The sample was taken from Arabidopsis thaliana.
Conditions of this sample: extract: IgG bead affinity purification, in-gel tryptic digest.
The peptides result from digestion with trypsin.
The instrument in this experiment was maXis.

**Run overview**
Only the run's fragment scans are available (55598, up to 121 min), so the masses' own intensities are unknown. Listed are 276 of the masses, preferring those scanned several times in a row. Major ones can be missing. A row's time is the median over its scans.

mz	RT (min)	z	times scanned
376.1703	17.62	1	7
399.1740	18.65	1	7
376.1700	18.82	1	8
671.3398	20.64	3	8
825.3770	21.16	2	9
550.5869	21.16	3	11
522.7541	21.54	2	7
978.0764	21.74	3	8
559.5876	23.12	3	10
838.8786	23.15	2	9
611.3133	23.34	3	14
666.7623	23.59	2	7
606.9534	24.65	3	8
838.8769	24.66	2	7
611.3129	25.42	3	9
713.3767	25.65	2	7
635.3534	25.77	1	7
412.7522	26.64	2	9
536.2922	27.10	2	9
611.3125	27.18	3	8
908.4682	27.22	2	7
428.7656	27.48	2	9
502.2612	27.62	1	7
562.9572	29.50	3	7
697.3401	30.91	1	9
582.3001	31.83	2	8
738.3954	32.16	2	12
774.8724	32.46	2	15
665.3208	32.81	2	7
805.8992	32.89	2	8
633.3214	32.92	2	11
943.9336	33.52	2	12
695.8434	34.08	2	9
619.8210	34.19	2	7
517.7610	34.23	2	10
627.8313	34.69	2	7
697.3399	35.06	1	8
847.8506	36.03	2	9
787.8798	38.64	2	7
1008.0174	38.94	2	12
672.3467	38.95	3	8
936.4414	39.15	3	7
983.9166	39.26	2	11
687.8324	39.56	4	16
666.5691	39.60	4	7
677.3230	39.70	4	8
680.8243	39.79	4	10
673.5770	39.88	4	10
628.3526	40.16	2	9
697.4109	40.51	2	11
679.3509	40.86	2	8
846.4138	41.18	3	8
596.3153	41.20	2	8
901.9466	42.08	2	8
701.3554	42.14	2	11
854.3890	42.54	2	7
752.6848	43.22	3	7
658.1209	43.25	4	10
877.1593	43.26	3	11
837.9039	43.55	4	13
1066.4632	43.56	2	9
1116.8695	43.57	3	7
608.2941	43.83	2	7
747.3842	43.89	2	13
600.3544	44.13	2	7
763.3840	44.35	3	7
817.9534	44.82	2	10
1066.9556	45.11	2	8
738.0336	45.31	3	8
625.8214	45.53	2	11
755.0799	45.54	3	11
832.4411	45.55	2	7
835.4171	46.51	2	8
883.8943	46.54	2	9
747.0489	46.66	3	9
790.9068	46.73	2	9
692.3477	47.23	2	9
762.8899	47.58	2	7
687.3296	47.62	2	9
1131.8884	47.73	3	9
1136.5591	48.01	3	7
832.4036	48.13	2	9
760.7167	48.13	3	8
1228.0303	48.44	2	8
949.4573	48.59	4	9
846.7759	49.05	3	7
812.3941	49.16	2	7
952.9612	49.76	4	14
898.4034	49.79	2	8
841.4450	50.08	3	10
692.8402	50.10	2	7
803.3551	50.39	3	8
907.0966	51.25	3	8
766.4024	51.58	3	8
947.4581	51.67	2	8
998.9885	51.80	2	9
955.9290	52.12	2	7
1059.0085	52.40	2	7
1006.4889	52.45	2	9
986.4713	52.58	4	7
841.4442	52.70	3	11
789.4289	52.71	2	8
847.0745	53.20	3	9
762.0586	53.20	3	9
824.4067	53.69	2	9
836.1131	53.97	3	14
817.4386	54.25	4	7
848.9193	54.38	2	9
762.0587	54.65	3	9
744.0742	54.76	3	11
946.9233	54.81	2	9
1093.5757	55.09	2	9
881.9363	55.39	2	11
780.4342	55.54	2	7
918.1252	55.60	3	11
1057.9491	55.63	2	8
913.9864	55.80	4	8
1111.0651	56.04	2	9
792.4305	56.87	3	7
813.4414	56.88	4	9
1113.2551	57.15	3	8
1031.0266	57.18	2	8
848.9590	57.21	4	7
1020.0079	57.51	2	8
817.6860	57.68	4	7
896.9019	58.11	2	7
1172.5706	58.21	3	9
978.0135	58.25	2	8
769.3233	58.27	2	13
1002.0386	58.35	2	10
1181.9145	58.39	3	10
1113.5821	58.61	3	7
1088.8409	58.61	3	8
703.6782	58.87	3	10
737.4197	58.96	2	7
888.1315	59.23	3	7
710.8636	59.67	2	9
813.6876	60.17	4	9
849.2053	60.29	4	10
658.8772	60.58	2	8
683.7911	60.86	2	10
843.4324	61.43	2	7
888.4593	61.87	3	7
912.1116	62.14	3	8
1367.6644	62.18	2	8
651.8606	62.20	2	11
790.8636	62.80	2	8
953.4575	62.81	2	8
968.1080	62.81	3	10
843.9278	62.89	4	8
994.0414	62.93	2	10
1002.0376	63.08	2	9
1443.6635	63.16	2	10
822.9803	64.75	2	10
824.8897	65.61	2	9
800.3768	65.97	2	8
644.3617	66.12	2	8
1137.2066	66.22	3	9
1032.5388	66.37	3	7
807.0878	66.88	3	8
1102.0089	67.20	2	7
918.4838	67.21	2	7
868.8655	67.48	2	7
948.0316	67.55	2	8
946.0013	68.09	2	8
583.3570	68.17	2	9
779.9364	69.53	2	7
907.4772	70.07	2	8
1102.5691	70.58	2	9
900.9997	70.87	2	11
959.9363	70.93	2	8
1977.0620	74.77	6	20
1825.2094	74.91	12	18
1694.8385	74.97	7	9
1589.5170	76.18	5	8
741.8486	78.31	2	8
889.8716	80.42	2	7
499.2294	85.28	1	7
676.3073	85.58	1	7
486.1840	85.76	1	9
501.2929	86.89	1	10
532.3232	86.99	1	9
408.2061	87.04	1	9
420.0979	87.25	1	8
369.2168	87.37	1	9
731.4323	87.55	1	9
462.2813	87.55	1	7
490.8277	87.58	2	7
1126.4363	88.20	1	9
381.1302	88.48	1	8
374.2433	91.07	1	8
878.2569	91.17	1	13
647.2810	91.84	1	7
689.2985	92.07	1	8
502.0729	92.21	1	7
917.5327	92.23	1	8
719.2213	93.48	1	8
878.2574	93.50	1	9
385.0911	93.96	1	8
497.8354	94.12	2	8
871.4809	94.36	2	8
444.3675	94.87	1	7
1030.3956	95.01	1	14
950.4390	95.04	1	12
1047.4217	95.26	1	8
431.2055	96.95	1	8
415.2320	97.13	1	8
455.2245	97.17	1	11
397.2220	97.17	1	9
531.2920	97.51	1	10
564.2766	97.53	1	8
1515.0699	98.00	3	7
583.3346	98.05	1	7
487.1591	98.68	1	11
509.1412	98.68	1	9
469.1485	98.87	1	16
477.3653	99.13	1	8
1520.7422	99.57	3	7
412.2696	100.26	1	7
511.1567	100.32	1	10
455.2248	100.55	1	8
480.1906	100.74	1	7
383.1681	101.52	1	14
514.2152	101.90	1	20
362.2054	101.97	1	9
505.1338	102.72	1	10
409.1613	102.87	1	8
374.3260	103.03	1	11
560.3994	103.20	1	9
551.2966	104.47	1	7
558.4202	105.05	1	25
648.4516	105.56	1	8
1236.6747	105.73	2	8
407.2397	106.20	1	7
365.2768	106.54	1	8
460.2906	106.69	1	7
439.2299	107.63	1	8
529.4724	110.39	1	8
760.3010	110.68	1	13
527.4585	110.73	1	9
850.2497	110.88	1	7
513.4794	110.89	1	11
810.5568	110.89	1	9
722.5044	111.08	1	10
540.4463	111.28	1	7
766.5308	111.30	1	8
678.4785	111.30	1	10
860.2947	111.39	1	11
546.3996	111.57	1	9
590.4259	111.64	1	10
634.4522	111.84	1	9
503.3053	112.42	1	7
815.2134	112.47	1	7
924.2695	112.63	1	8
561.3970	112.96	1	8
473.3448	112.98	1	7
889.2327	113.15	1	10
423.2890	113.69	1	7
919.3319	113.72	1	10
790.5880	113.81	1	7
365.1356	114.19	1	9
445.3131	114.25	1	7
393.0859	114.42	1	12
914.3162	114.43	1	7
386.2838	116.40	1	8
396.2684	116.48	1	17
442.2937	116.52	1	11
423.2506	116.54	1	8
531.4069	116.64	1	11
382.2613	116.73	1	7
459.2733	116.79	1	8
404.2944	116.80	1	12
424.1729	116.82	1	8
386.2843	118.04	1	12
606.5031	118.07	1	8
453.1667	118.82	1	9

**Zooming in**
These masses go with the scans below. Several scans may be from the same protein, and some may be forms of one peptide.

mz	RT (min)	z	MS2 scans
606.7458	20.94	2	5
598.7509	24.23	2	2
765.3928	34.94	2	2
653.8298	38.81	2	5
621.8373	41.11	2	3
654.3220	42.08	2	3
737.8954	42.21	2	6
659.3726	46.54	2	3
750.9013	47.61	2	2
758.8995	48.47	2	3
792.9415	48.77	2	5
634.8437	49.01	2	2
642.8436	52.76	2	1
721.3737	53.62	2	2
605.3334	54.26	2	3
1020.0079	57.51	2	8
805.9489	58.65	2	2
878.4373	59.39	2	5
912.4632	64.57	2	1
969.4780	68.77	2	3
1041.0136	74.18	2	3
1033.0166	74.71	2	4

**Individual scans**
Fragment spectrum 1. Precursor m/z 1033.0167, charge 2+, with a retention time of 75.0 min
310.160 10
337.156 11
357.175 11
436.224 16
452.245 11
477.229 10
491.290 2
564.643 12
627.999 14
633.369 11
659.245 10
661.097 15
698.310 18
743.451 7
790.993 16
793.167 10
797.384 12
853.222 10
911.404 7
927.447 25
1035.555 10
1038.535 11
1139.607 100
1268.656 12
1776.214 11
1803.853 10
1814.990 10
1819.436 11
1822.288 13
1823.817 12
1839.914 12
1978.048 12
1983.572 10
Assigned peaks:
1139.607 y12
1268.656 y13 +E
337.156 b2 +[+26.0157]-YF
436.224 b3 +V
698.310 b5 +FD
797.384 b6 +V
357.175 int. VGEA
Proposed peptide: [+26.0157]-YFVFDVEPPVGEATVGGQK (confidence 0.40)
Protein: 60S ribosomal export protein NMD3 (AT9943_LOCUS6298, A0A7G2EB84), if the peptide is right

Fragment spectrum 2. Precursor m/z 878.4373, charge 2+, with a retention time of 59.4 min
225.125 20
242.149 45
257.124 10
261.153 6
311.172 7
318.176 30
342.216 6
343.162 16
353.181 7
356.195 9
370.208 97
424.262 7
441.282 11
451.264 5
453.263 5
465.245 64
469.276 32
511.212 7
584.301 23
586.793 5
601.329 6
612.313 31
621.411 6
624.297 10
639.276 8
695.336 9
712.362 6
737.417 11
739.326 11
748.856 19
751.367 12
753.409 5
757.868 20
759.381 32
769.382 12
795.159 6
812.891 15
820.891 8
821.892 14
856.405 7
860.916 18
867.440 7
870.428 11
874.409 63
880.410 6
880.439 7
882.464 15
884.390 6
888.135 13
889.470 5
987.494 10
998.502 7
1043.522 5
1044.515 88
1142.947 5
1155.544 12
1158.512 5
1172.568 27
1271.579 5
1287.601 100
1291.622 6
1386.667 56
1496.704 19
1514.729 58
Assigned peaks:
261.153 y2 +NK
318.176 y3 +G
465.245 y4 +F
612.313 y5 +F
759.381 y6 +F
874.409 y7 +D
987.494 y8 +I
1044.515 y9 +G
1172.568 y10 +Q
586.793 y10++
1287.601 y11 +D
1386.667 y12 +V
1514.729 y13 +Q
757.868 y13++
821.892 y14++ +Q
242.149 b2 +IQ
370.208 b3 +Q
469.276 b4 +V
584.301 b5 +D
712.362 b6 +Q
769.382 b7 +G
882.464 b8 +I
1291.622 b11 +DFF
856.405 y7-H2O
1155.544 y10-NH3
1496.704 y13-H2O
748.856 y13-H2O++
812.891 y14-H2O++
225.125 b2-NH3
353.181 b3-NH3
451.264 b4-H2O
695.336 b6-NH3
751.367 b7-H2O
342.216 a3
441.282 a4
257.124 int. QQ
343.162 int. QVD
356.195 int. QQV
Proposed peptide: IQQVDQGIDFFFGNK (confidence 0.99)
Protein: 60S ribosomal export protein NMD3 (AT9943_LOCUS6298, A0A7G2EB84)

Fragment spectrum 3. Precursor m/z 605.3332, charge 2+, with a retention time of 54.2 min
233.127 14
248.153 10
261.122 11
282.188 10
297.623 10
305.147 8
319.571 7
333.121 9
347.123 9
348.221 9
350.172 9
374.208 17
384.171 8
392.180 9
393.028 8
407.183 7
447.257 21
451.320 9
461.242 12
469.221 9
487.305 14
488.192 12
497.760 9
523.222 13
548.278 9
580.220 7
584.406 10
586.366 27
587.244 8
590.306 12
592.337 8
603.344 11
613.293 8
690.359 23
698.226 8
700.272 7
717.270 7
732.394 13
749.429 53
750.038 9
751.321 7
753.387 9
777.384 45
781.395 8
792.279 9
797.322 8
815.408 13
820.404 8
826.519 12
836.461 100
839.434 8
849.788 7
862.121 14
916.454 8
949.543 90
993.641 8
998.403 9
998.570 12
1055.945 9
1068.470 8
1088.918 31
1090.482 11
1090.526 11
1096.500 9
Assigned peaks:
586.366 y5
749.429 y6 +Y
836.461 y7 +S
949.543 y8 +L
261.122 b2 +[+26.0157]-YA
374.208 b3 +L
461.242 b4 +S
732.394 y6-NH3
233.127 a2
350.172 int. SYV
Proposed peptide: [+26.0157]-YALSYVQIAR (confidence 0.85)
Protein: 60S ribosomal export protein NMD3 (AT9943_LOCUS6298, A0A7G2EB84)

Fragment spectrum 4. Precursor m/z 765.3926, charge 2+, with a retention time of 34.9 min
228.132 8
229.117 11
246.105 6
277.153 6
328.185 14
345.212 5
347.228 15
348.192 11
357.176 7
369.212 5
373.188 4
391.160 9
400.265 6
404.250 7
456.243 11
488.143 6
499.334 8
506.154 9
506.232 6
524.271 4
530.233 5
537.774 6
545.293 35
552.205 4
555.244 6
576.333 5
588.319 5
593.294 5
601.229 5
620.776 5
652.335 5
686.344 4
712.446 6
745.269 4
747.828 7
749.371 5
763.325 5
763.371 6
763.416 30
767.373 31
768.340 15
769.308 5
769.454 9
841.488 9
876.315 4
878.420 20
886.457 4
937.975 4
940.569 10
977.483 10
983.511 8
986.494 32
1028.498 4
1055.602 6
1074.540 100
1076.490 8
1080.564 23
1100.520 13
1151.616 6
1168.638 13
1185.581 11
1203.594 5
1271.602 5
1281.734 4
Assigned peaks:
878.420 y9
977.483 y10 +V
1074.540 y11 +P
537.774 y11++
229.117 b2 +DI
328.185 b3 +V
456.243 b4 +Q
1185.581 y12-NH3
593.294 y12-NH3++
Proposed peptide: DIVQPVLGSNESSGK (confidence 0.90)
Protein: TPR5 (At1g56440, A0A178WG02)

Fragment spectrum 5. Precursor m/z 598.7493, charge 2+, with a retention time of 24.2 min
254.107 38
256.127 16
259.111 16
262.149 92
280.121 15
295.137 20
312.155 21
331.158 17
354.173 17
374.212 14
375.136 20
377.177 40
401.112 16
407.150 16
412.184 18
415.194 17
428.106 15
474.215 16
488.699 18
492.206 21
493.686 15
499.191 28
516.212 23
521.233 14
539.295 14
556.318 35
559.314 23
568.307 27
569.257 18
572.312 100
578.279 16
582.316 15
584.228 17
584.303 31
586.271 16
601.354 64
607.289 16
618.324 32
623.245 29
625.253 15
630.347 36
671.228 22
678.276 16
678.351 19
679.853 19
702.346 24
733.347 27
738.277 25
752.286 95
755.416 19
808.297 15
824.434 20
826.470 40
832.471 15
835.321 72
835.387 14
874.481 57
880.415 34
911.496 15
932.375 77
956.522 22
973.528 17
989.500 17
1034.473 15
Assigned peaks:
262.149 y2 +SR
377.177 y3 +D
492.206 y4 +D
623.245 y5 +M
752.286 y6 +E
835.321 y7-CH4SO
932.375 y8-CH4SO
Proposed peptide: SLPM[+15.9949]EMDDSR (confidence 0.99)
Protein: 60S ribosomal export protein NMD3 (AT9943_LOCUS6298, A0A7G2EB84)

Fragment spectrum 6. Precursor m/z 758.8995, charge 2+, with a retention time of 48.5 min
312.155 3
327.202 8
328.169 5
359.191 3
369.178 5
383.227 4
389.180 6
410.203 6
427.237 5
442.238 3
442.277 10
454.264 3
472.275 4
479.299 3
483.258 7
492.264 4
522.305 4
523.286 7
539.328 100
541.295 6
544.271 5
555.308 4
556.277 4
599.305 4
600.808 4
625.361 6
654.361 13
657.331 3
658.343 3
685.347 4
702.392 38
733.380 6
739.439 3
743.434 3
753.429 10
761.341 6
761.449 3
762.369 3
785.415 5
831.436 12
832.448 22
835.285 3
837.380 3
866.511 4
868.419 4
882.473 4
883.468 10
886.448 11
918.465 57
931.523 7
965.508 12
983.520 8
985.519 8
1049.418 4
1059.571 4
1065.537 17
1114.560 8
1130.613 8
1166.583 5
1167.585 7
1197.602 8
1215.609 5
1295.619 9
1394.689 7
Assigned peaks:
733.380 y6
832.448 y7 +V
931.523 y8 +V
1059.571 y9 +Q
1130.613 y10 +A
685.347 b7
369.178 b4-H2O
Proposed peptide: [+42.0106]-ASSVAQVVTSLQER (confidence 0.35)
Protein: ATP synthase subunit alpha, chloroplastic (atpA, P56757), if the peptide is right

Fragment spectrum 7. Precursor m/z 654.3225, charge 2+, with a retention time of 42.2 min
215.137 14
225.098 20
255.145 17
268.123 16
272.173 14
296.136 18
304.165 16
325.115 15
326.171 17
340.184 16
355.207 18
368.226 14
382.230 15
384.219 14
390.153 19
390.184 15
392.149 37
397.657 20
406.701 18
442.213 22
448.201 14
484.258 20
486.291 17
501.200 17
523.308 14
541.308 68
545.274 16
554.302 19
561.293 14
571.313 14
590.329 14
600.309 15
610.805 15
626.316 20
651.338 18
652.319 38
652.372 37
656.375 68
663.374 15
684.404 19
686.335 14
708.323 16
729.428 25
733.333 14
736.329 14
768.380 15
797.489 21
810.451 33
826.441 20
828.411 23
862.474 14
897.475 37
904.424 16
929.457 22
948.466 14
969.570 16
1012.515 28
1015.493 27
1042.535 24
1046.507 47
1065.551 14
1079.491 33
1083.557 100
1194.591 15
Assigned peaks:
663.374 y5
810.451 y6 +F
897.475 y7 +S
1012.515 y8 +N[+0.9840]
1083.557 y9 +A
610.805 y10++ +H
225.098 b2 +SH
296.136 b3 +A
1065.551 y9-H2O
Proposed peptide: SHAN[+0.9840]SFVEFLR (confidence 0.99)
Protein: 60S ribosomal export protein NMD3 (AT9943_LOCUS6298, A0A7G2EB84)

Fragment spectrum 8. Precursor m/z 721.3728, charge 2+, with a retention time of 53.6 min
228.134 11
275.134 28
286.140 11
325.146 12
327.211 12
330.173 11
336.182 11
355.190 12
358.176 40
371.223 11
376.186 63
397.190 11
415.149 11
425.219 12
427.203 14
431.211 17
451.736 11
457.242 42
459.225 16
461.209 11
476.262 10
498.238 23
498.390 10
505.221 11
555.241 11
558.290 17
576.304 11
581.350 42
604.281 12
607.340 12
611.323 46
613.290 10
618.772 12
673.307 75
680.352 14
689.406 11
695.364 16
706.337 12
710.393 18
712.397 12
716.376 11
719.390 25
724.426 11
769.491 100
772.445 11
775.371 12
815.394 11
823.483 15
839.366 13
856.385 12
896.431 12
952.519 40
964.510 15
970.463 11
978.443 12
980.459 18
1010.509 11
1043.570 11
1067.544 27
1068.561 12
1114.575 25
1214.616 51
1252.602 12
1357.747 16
Assigned peaks:
427.203 y3 +HDR
498.238 y4 +A
611.323 y5 +L
710.393 y6 +V
823.483 y7 +L
952.519 y8 +E
1067.544 y9 +D
1214.616 y10 +F
228.134 b2 +NL
358.176 b3-NH3
376.186 int. LFD
Proposed peptide: NLFDELVLAHDR (confidence 0.99)
Protein: Pentatricopeptide repeat-containing protein At2g15630, mitochondrial (At2g15630, Q9ZQF1)

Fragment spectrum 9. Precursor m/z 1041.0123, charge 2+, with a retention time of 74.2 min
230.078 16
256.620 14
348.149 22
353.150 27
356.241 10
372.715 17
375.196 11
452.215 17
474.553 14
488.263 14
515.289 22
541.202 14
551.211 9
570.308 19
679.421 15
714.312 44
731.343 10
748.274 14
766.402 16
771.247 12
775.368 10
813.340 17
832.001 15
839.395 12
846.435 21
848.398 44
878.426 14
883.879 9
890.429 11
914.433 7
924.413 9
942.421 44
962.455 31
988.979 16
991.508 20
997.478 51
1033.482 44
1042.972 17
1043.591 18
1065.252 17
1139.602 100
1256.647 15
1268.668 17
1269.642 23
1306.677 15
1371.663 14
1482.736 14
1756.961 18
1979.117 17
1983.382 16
Assigned peaks:
846.435 y9
1139.602 y12 +PPV
570.308 y12++
1268.668 y13 +E
1482.736 y15 +DV
353.150 b2 +[+42.0106]-YF
452.215 b3 +V
714.312 b5 +FD
942.421 b7 +VE
924.413 b7-H2O
914.433 a7
Proposed peptide: [+42.0106]-YFVFDVEPPVGEATVGGQK (confidence 0.35)
Protein: 60S ribosomal export protein NMD3 (AT9943_LOCUS6298, A0A7G2EB84), if the peptide is right

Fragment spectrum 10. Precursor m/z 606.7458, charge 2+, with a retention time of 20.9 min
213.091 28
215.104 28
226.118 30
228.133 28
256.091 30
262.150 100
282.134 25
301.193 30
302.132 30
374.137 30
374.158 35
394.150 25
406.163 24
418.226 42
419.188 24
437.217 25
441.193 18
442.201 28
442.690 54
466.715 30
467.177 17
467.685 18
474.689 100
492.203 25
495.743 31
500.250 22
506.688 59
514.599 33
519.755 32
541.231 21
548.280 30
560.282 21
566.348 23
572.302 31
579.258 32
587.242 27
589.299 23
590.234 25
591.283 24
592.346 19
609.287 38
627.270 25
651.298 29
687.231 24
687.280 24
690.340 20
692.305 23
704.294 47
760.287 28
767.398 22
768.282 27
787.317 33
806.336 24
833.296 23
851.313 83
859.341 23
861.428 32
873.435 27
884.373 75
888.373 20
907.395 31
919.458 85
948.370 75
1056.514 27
Compared with scan 5, this peptide measures about 15.99 Da heavier. The peaks in common include scan 5's y2 and y4. Moved by the same mass: scan 5's y6 to 768.282.
Assigned peaks:
262.150 y2 +SR
492.203 y4 +DD
768.282 y6 +EM[+15.9949]
506.688 y8++ +PM[+15.9949]
948.370 y8-CH4SO
474.689 y8-CH4SO++
Proposed peptide: SLPM[+15.9949]EM[+15.9949]DDSR (confidence 0.90)
Protein: 60S ribosomal export protein NMD3 (AT9943_LOCUS6298, A0A7G2EB84)

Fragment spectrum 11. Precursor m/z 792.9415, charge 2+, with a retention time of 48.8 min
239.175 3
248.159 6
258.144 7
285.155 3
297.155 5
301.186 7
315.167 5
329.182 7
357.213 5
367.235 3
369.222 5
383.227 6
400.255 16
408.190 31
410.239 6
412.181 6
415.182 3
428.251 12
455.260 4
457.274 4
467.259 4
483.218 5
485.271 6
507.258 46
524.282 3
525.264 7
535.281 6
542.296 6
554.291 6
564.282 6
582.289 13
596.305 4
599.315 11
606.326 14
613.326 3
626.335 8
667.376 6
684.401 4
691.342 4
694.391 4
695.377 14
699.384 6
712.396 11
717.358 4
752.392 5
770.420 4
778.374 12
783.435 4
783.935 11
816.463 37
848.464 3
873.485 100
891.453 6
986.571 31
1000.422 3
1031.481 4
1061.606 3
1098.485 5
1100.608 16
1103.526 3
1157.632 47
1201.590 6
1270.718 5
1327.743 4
Assigned peaks:
248.159 y2 +TK
408.190 y3 +C[+57.0215]
507.258 y4 +V
606.326 y5 +V
816.463 y7 +PL
873.485 y8 +G
986.571 y9 +L
1100.608 y10 +N
1157.632 y11 +G
1270.718 y12 +L
1327.743 y13 +G
258.144 b3 +VAS
315.167 b4 +G
428.251 b5 +L
485.271 b6 +G
599.315 b7 +N
712.396 b8 +L
542.296 y10-NH3++
699.384 y14-NH3++
297.155 b4-H2O
410.239 b5-H2O
467.259 b6-H2O
582.289 b7-NH3
694.391 b8-H2O
695.377 b8-NH3
752.392 b9-NH3
848.464 b10-H2O
1061.606 b12-NH3
400.255 a5
457.274 a6
684.401 a8
783.935 precursor-H2O++
285.155 int. LGN
329.182 int. ASGL
367.235 int. GPLV
Proposed peptide: VASGLGNLGPLVVC[+57.0215]TK (confidence 0.99)
Protein: 60S ribosomal export protein NMD3 (AT9943_LOCUS6298, A0A7G2EB84)

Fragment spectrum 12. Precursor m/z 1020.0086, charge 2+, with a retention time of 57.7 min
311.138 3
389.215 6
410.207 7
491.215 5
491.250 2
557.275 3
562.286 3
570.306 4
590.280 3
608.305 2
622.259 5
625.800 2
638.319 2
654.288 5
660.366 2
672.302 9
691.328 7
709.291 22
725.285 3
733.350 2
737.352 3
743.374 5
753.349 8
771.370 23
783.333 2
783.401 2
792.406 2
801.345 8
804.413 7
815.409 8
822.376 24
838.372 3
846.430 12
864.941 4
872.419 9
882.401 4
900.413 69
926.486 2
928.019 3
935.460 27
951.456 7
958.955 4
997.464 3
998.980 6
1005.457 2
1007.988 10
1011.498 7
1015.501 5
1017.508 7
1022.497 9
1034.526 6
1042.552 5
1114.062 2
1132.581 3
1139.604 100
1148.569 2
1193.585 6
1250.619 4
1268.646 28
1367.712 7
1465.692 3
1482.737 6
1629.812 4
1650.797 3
Assigned peaks:
389.215 y4
660.366 y7 +ATV
846.430 y9 +GE
1042.552 y11 +PV
1139.604 y12 +P
570.306 y12++
1268.646 y13 +E
1367.712 y14 +V
1482.737 y15 +D
1629.812 y16 +F
815.409 y16++
864.941 y17++ +V
311.138 b2 +YF
410.207 b3 +V
557.275 b4 +F
672.302 b5 +D
771.370 b6 +V
900.413 b7 +E
997.464 b8 +P
1193.585 b10 +PV
1650.797 b15
654.288 b5-H2O
882.401 b7-H2O
743.374 a6
872.419 a7
1011.498 precursor-NH3++
491.215 int. FDVE
Proposed peptide: YFVFDVEPPVGEATVGGQK (confidence 0.99)
Protein: 60S ribosomal export protein NMD3 (AT9943_LOCUS6298, A0A7G2EB84)

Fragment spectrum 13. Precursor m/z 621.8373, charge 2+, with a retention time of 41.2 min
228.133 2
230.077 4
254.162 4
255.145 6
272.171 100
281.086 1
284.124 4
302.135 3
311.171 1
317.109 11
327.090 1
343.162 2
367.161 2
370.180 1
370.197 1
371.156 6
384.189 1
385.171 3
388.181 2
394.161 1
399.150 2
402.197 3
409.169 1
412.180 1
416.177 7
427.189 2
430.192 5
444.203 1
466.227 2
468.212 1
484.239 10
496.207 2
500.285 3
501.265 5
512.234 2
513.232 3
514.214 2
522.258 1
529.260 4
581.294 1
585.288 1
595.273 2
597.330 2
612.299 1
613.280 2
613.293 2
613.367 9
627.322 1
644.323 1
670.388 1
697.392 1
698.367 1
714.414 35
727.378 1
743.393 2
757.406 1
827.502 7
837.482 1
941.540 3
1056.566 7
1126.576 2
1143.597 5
Assigned peaks:
272.171 y2 +PR
500.285 y4 +LD
613.367 y5 +L
714.414 y6 +T
827.502 y7 +I
941.540 y8 +N
1056.566 y9 +D
1143.597 y10 +S
302.135 b3 +VSD
416.177 b4 +N
529.260 b5 +I
743.393 b7 +TL
254.162 y2-H2O
255.145 y2-NH3
697.392 y6-NH3
1126.576 y10-NH3
284.124 b3-H2O
399.150 b4-NH3
512.234 b5-NH3
612.299 b6-H2O
613.280 b6-NH3
388.181 a4
501.265 a5
228.133 int. NI
230.077 int. DN
317.109 int. SDN
343.162 int. DNI
430.192 int. SDNI
Proposed peptide: VSDNITLLDPR (confidence 0.99)
Protein: 60S ribosomal export protein NMD3 (AT9943_LOCUS6298, A0A7G2EB84)

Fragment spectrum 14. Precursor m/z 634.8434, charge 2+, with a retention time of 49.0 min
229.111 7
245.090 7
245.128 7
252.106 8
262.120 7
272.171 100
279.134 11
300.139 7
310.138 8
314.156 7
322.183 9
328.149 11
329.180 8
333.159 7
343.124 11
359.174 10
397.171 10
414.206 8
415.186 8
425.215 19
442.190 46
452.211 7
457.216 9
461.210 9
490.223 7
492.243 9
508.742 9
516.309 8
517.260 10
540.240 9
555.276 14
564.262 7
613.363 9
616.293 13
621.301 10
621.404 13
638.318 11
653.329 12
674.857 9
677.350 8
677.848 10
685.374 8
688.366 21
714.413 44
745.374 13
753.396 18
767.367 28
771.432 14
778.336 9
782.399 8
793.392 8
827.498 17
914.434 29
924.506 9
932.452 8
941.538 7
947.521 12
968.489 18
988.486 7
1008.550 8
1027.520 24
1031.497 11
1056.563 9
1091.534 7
Compared with scan 13, the neutral mass is about 26.01 Da heavier. Shared peaks include scan 13's y2, y5, y6, y7, y8 and y9. Moved by the same mass: that scan's b3 to 328.149, b4 to 442.190, b5 to 555.276.
Assigned peaks:
272.171 y2 +PR
613.363 y5 +LLD
714.413 y6 +T
827.498 y7 +I
941.538 y8 +N
1056.563 y9 +D
328.149 b3 +[+26.0157]-VSD
442.190 b4 +N
555.276 b5 +I
924.506 y8-NH3
310.138 b3-H2O
638.318 b6-H2O
329.180 int. NIT
Proposed peptide: [+26.0157]-VSDNITLLDPR (confidence 0.90)
Protein: 60S ribosomal export protein NMD3 (AT9943_LOCUS6298, A0A7G2EB84)

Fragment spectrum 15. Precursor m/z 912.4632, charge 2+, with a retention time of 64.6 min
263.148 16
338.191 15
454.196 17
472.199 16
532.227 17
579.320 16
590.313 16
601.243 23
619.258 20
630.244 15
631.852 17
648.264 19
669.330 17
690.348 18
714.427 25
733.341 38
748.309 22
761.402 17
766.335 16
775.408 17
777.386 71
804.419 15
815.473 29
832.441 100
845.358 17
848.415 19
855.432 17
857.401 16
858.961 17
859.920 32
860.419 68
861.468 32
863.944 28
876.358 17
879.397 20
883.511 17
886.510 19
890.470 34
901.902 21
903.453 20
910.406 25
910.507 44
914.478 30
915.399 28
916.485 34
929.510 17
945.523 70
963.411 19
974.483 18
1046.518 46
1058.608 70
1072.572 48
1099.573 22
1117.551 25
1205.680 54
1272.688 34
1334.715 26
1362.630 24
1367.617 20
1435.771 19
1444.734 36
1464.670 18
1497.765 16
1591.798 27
Assigned peaks:
761.402 y7
832.441 y8 +A
945.523 y9 +I
1058.608 y10 +I
1205.680 y11 +F
1334.715 y12 +E
1435.771 y13 +T
619.258 b6
766.335 b7 +F
879.397 b8 +I
472.199 b5-H2O
601.243 b6-H2O
748.309 b7-H2O
974.483 b9-H2O
903.453 precursor-H2O++
Proposed peptide: ASETTEFIIAEAETALK (confidence 0.90)
Protein: tRNA (guanine(37)-N(1))-methyltransferase 1 (At3g56120, Q93YU6)

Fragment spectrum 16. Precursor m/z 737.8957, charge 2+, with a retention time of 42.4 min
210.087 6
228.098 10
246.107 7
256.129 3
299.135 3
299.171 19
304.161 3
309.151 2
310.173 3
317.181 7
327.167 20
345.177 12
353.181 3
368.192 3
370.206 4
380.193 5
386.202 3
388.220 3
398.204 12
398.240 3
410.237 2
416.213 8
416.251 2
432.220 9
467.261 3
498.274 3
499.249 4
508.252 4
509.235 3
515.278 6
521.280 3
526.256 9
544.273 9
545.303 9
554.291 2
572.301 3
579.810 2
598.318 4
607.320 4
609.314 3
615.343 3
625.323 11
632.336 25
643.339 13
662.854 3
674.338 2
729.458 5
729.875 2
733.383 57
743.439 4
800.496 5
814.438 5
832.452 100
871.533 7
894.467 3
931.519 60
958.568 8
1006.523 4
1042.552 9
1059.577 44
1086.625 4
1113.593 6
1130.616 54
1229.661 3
Assigned peaks:
304.161 y2 +ER
432.220 y3 +Q
545.303 y4 +L
632.336 y5 +S
733.383 y6 +T
832.452 y7 +V
931.519 y8 +V
1059.577 y9 +Q
1130.616 y10 +A
615.343 y11++ +V
246.107 b3 +ASS
345.177 b4 +V
416.213 b5 +A
544.273 b6 +Q
643.339 b7 +V
814.438 y7-H2O
1042.552 y9-NH3
1113.593 y10-NH3
228.098 b3-H2O
327.167 b4-H2O
398.204 b5-H2O
526.256 b6-H2O
625.323 b7-H2O
317.181 a4
388.220 a5
299.171 int. VAQ
386.202 int. SVAQ
398.240 int. VAQV
Proposed peptide: ASSVAQVVTSLQER (confidence 0.99)
Protein: ATP synthase subunit alpha, chloroplastic (atpA, P56757)

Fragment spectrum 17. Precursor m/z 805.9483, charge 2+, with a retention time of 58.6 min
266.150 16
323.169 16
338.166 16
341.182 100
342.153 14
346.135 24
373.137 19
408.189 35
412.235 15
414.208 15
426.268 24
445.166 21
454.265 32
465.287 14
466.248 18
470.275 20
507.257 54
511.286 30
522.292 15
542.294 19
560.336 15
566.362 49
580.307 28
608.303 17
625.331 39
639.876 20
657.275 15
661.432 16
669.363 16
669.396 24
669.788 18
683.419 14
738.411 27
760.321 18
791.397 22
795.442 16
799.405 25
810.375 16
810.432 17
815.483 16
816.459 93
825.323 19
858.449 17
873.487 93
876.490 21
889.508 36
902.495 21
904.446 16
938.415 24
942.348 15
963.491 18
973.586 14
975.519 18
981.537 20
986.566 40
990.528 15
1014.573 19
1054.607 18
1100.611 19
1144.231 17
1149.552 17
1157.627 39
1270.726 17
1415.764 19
Relative to scan 11, the neutral mass is about 26.01 Da heavier. Recurring here: that scan's y3, y4, y7, y8, y9, y10, y11 and y12. Moved by the same mass: scan 11's b4 to 341.182, b5 to 454.265, b6 to 511.286, b7 to 625.331, b8 to 738.411.
Assigned peaks:
408.189 y3 +C[+57.0215]TK
507.257 y4 +V
816.459 y7 +PLV
873.487 y8 +G
986.566 y9 +L
1100.611 y10 +N
1157.627 y11 +G
1270.726 y12 +L
341.182 b4
454.265 b5 +L
511.286 b6 +G
625.331 b7 +N
738.411 b8 +L
795.442 b9 +G
542.294 y10-NH3++
266.150 b3-H2O
323.169 b4-H2O
608.303 b7-NH3
426.268 a5
Proposed peptide: [+26.0157]-VASGLGNLGPLVVC[+57.0215]TK (confidence 0.85)
Protein: 60S ribosomal export protein NMD3 (AT9943_LOCUS6298, A0A7G2EB84)

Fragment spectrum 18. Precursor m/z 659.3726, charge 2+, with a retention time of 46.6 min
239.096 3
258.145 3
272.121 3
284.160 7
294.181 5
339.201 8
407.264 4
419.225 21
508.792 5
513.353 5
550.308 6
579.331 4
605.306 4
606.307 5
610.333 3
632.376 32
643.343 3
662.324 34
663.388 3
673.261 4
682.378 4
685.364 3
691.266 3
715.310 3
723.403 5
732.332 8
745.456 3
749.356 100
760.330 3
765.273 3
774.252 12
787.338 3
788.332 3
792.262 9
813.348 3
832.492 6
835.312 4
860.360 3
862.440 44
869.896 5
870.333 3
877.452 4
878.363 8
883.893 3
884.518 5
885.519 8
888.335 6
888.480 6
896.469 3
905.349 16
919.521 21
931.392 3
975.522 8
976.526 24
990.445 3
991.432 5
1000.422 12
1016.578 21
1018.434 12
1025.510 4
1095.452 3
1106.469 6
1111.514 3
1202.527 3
Assigned peaks:
294.181 y2 +FK
407.264 y3 +I
632.376 y5 +PQ
745.456 y6 +L
832.492 y7 +S
919.521 y8 +S
1016.578 y9 +P
508.792 y9++
550.308 y10-H2O++
284.160 b3-H2O
Proposed peptide: VTTPSSLPQIFK (confidence 0.99)
Protein: TPR5 (At1g56440, A0A178WG02)

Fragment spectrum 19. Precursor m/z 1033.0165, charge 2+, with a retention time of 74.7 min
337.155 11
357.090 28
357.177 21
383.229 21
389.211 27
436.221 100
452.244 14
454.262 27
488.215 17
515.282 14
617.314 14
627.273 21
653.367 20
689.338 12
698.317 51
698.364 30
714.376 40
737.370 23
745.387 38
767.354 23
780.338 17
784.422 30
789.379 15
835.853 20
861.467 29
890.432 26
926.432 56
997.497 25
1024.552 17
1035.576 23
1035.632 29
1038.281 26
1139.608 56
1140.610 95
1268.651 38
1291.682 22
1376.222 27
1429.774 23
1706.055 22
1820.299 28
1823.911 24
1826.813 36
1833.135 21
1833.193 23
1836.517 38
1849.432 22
Assigned peaks:
389.211 y4
1139.608 y12
1268.651 y13 +E
337.155 b2 +[+26.0157]-YF
436.221 b3 +V
698.317 b5 +FD
926.432 b7 +VE
1024.552 y11-H2O
357.177 int. VGEA
Proposed peptide: [+26.0157]-YFVFDVEPPVGEATVGGQK (confidence 0.40)
Protein: 60S ribosomal export protein NMD3 (AT9943_LOCUS6298, A0A7G2EB84), if the peptide is right

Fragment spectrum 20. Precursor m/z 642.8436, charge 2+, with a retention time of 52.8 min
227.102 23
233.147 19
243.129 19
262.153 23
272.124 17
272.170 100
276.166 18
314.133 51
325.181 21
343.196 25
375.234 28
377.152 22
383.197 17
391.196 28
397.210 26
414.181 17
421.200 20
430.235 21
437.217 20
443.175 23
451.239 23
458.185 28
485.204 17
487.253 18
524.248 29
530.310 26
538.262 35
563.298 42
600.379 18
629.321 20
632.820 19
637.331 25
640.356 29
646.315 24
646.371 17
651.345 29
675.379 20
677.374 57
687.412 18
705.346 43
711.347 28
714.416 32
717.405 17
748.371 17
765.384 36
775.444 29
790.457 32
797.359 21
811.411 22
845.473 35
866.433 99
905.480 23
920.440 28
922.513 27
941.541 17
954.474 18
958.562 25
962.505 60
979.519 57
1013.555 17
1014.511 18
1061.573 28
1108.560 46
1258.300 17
Assigned peaks:
272.170 y2 +PR
714.416 y6
941.541 y8 +NI
458.185 b4
563.298 y10-H2O++
Proposed peptide: [+42.0106]-VSDNITLLDPR (confidence 0.35)
Protein: 60S ribosomal export protein NMD3 (AT9943_LOCUS6298, A0A7G2EB84), if the peptide is right

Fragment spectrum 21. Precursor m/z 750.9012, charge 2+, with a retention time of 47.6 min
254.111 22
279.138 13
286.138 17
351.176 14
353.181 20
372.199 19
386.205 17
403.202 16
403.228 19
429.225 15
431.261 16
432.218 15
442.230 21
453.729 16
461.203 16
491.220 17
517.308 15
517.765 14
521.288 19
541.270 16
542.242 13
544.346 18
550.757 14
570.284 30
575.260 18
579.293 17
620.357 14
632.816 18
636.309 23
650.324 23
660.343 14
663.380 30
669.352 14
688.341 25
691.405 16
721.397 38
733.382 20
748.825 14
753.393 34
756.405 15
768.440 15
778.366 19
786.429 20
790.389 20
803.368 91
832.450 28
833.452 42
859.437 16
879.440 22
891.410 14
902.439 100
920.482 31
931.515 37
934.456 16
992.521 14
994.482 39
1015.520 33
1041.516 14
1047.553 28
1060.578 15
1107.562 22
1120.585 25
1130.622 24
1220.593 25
Assigned peaks:
432.218 y3 +QER
733.382 y6 +TSL
832.450 y7 +V
931.515 y8 +V
1130.622 y10 +AQ
442.230 b5
570.284 b6 +Q
669.352 b7 +V
521.288 y9-H2O++
254.111 b3-H2O
353.181 b4-H2O
Proposed peptide: [+26.0157]-ASSVAQVVTSLQER (confidence 0.40)
Protein: ATP synthase subunit alpha, chloroplastic (atpA, P56757), if the peptide is right

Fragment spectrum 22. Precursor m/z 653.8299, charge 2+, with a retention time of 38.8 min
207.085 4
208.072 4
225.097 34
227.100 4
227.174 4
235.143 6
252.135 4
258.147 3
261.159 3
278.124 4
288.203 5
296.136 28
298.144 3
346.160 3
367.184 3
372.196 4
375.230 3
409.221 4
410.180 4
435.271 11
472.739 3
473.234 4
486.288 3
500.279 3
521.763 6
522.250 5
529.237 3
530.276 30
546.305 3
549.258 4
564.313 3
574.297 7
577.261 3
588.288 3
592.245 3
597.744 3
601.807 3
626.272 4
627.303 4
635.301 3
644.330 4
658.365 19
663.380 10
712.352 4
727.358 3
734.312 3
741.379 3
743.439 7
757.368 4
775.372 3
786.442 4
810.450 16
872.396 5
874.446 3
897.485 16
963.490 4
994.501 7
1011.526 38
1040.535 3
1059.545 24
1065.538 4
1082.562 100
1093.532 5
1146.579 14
Against scan 7, this peptide measures about 0.99 Da lighter. Recurring here: scan 7's b2, b3, y5, y6 and y7. Shifted by that mass: scan 7's y8 to 1011.526, y9 to 1082.562.
Assigned peaks:
288.203 y2 +LR
435.271 y3 +F
564.313 y4 +E
663.380 y5 +V
810.450 y6 +F
897.485 y7 +S
1011.526 y8 +N
1082.562 y9 +A
225.097 b2 +SH
296.136 b3 +A
410.180 b4 +N
872.396 b8
546.305 y4-H2O
994.501 y8-NH3
1065.538 y9-NH3
601.807 y10-NH3++
207.085 b2-H2O
278.124 b3-H2O
626.272 b6-H2O
261.159 int. FL
Proposed peptide: SHANSFVEFLR (confidence 0.99)
Protein: 60S ribosomal export protein NMD3 (AT9943_LOCUS6298, A0A7G2EB84)

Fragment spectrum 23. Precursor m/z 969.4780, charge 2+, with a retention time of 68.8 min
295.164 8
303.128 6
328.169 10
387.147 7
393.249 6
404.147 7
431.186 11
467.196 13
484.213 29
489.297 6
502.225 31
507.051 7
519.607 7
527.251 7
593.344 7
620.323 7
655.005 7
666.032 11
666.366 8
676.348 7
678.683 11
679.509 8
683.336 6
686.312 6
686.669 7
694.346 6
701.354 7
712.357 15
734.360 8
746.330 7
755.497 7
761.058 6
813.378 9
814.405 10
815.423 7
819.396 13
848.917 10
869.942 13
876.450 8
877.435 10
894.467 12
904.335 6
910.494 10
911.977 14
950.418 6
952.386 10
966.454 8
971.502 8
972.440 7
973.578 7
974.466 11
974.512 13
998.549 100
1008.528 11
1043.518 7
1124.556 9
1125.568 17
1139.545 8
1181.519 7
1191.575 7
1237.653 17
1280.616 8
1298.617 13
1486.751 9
Assigned peaks:
295.164 y2 +IY
527.251 y4 +MT
431.186 b4
502.225 b5 +A
712.357 b7 +PL
1298.617 b12
484.213 b5-H2O
694.346 b7-H2O
894.467 b9-H2O
1280.616 b12-H2O
303.128 int. SQS
387.147 int. EEQ
Proposed peptide: QSQSAPLTVEEQIMTIY (confidence 0.85)
Protein: ATP synthase subunit alpha, chloroplastic (atpA, P56757)

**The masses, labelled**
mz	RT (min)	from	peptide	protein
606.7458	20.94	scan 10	SLPM[+15.9949]EM[+15.9949]DDSR	60S ribosomal export protein NMD3 (A0A7G2EB84)
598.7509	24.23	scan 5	SLPM[+15.9949]EMDDSR	60S ribosomal export protein NMD3 (A0A7G2EB84)
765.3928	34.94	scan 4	DIVQPVLGSNESSGK	TPR5 (A0A178WG02)
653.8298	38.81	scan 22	SHANSFVEFLR	60S ribosomal export protein NMD3 (A0A7G2EB84)
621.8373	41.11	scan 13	VSDNITLLDPR	60S ribosomal export protein NMD3 (A0A7G2EB84)
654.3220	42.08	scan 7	SHAN[+0.9840]SFVEFLR	60S ribosomal export protein NMD3 (A0A7G2EB84)
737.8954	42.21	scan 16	ASSVAQVVTSLQER	atpA
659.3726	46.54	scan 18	VTTPSSLPQIFK	TPR5 (A0A178WG02)
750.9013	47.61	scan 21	[+26.0157]-ASSVAQVVTSLQER (only a guess)	atpA, if the peptide is right
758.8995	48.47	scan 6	[+42.0106]-ASSVAQVVTSLQER (only a guess)	atpA, if the peptide is right
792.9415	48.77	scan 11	VASGLGNLGPLVVC[+57.0215]TK	60S ribosomal export protein NMD3 (A0A7G2EB84)
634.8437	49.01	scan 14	[+26.0157]-VSDNITLLDPR	60S ribosomal export protein NMD3 (A0A7G2EB84)
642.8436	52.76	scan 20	[+42.0106]-VSDNITLLDPR (only a guess)	60S ribosomal export protein NMD3 (A0A7G2EB84), if the peptide is right
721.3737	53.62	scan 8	NLFDELVLAHDR	At2g15630
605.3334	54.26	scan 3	[+26.0157]-YALSYVQIAR	60S ribosomal export protein NMD3 (A0A7G2EB84)
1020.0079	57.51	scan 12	YFVFDVEPPVGEATVGGQK	60S ribosomal export protein NMD3 (A0A7G2EB84)
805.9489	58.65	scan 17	[+26.0157]-VASGLGNLGPLVVC[+57.0215]TK	60S ribosomal export protein NMD3 (A0A7G2EB84)
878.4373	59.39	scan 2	IQQVDQGIDFFFGNK	60S ribosomal export protein NMD3 (A0A7G2EB84)
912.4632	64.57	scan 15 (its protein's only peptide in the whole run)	ASETTEFIIAEAETALK	At3g56120 (rests on one peptide)
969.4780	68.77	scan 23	QSQSAPLTVEEQIMTIY	atpA
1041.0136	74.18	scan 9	[+42.0106]-YFVFDVEPPVGEATVGGQK (only a guess)	60S ribosomal export protein NMD3 (A0A7G2EB84), if the peptide is right
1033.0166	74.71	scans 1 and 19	[+26.0157]-YFVFDVEPPVGEATVGGQK (only a guess)	60S ribosomal export protein NMD3 (A0A7G2EB84), if the peptide is right

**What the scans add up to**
- Scans 2, 3, 5, 7, 10, 11, 12, 13, 14, 17 and 22: 7 peptides of 60S ribosomal export protein NMD3 (AT9943_LOCUS6298, A0A7G2EB84). These scans cover residues 313-338, 386-412, 441-469 and 547-556 of its 637 residues. Scans 1, 9, 19 and 20 may belong here too.
- Scans 4 and 18: 2 peptides of TPR5 (At1g56440, A0A178WG02). These scans cover residues 248-262 and 379-390 of its 476 residues.
- Scans 16 and 23: 2 peptides of ATP synthase subunit alpha, chloroplastic (atpA, P56757). These scans cover residues 203-216 and 423-439 of its 507 residues. Scans 6 and 21 may belong here too.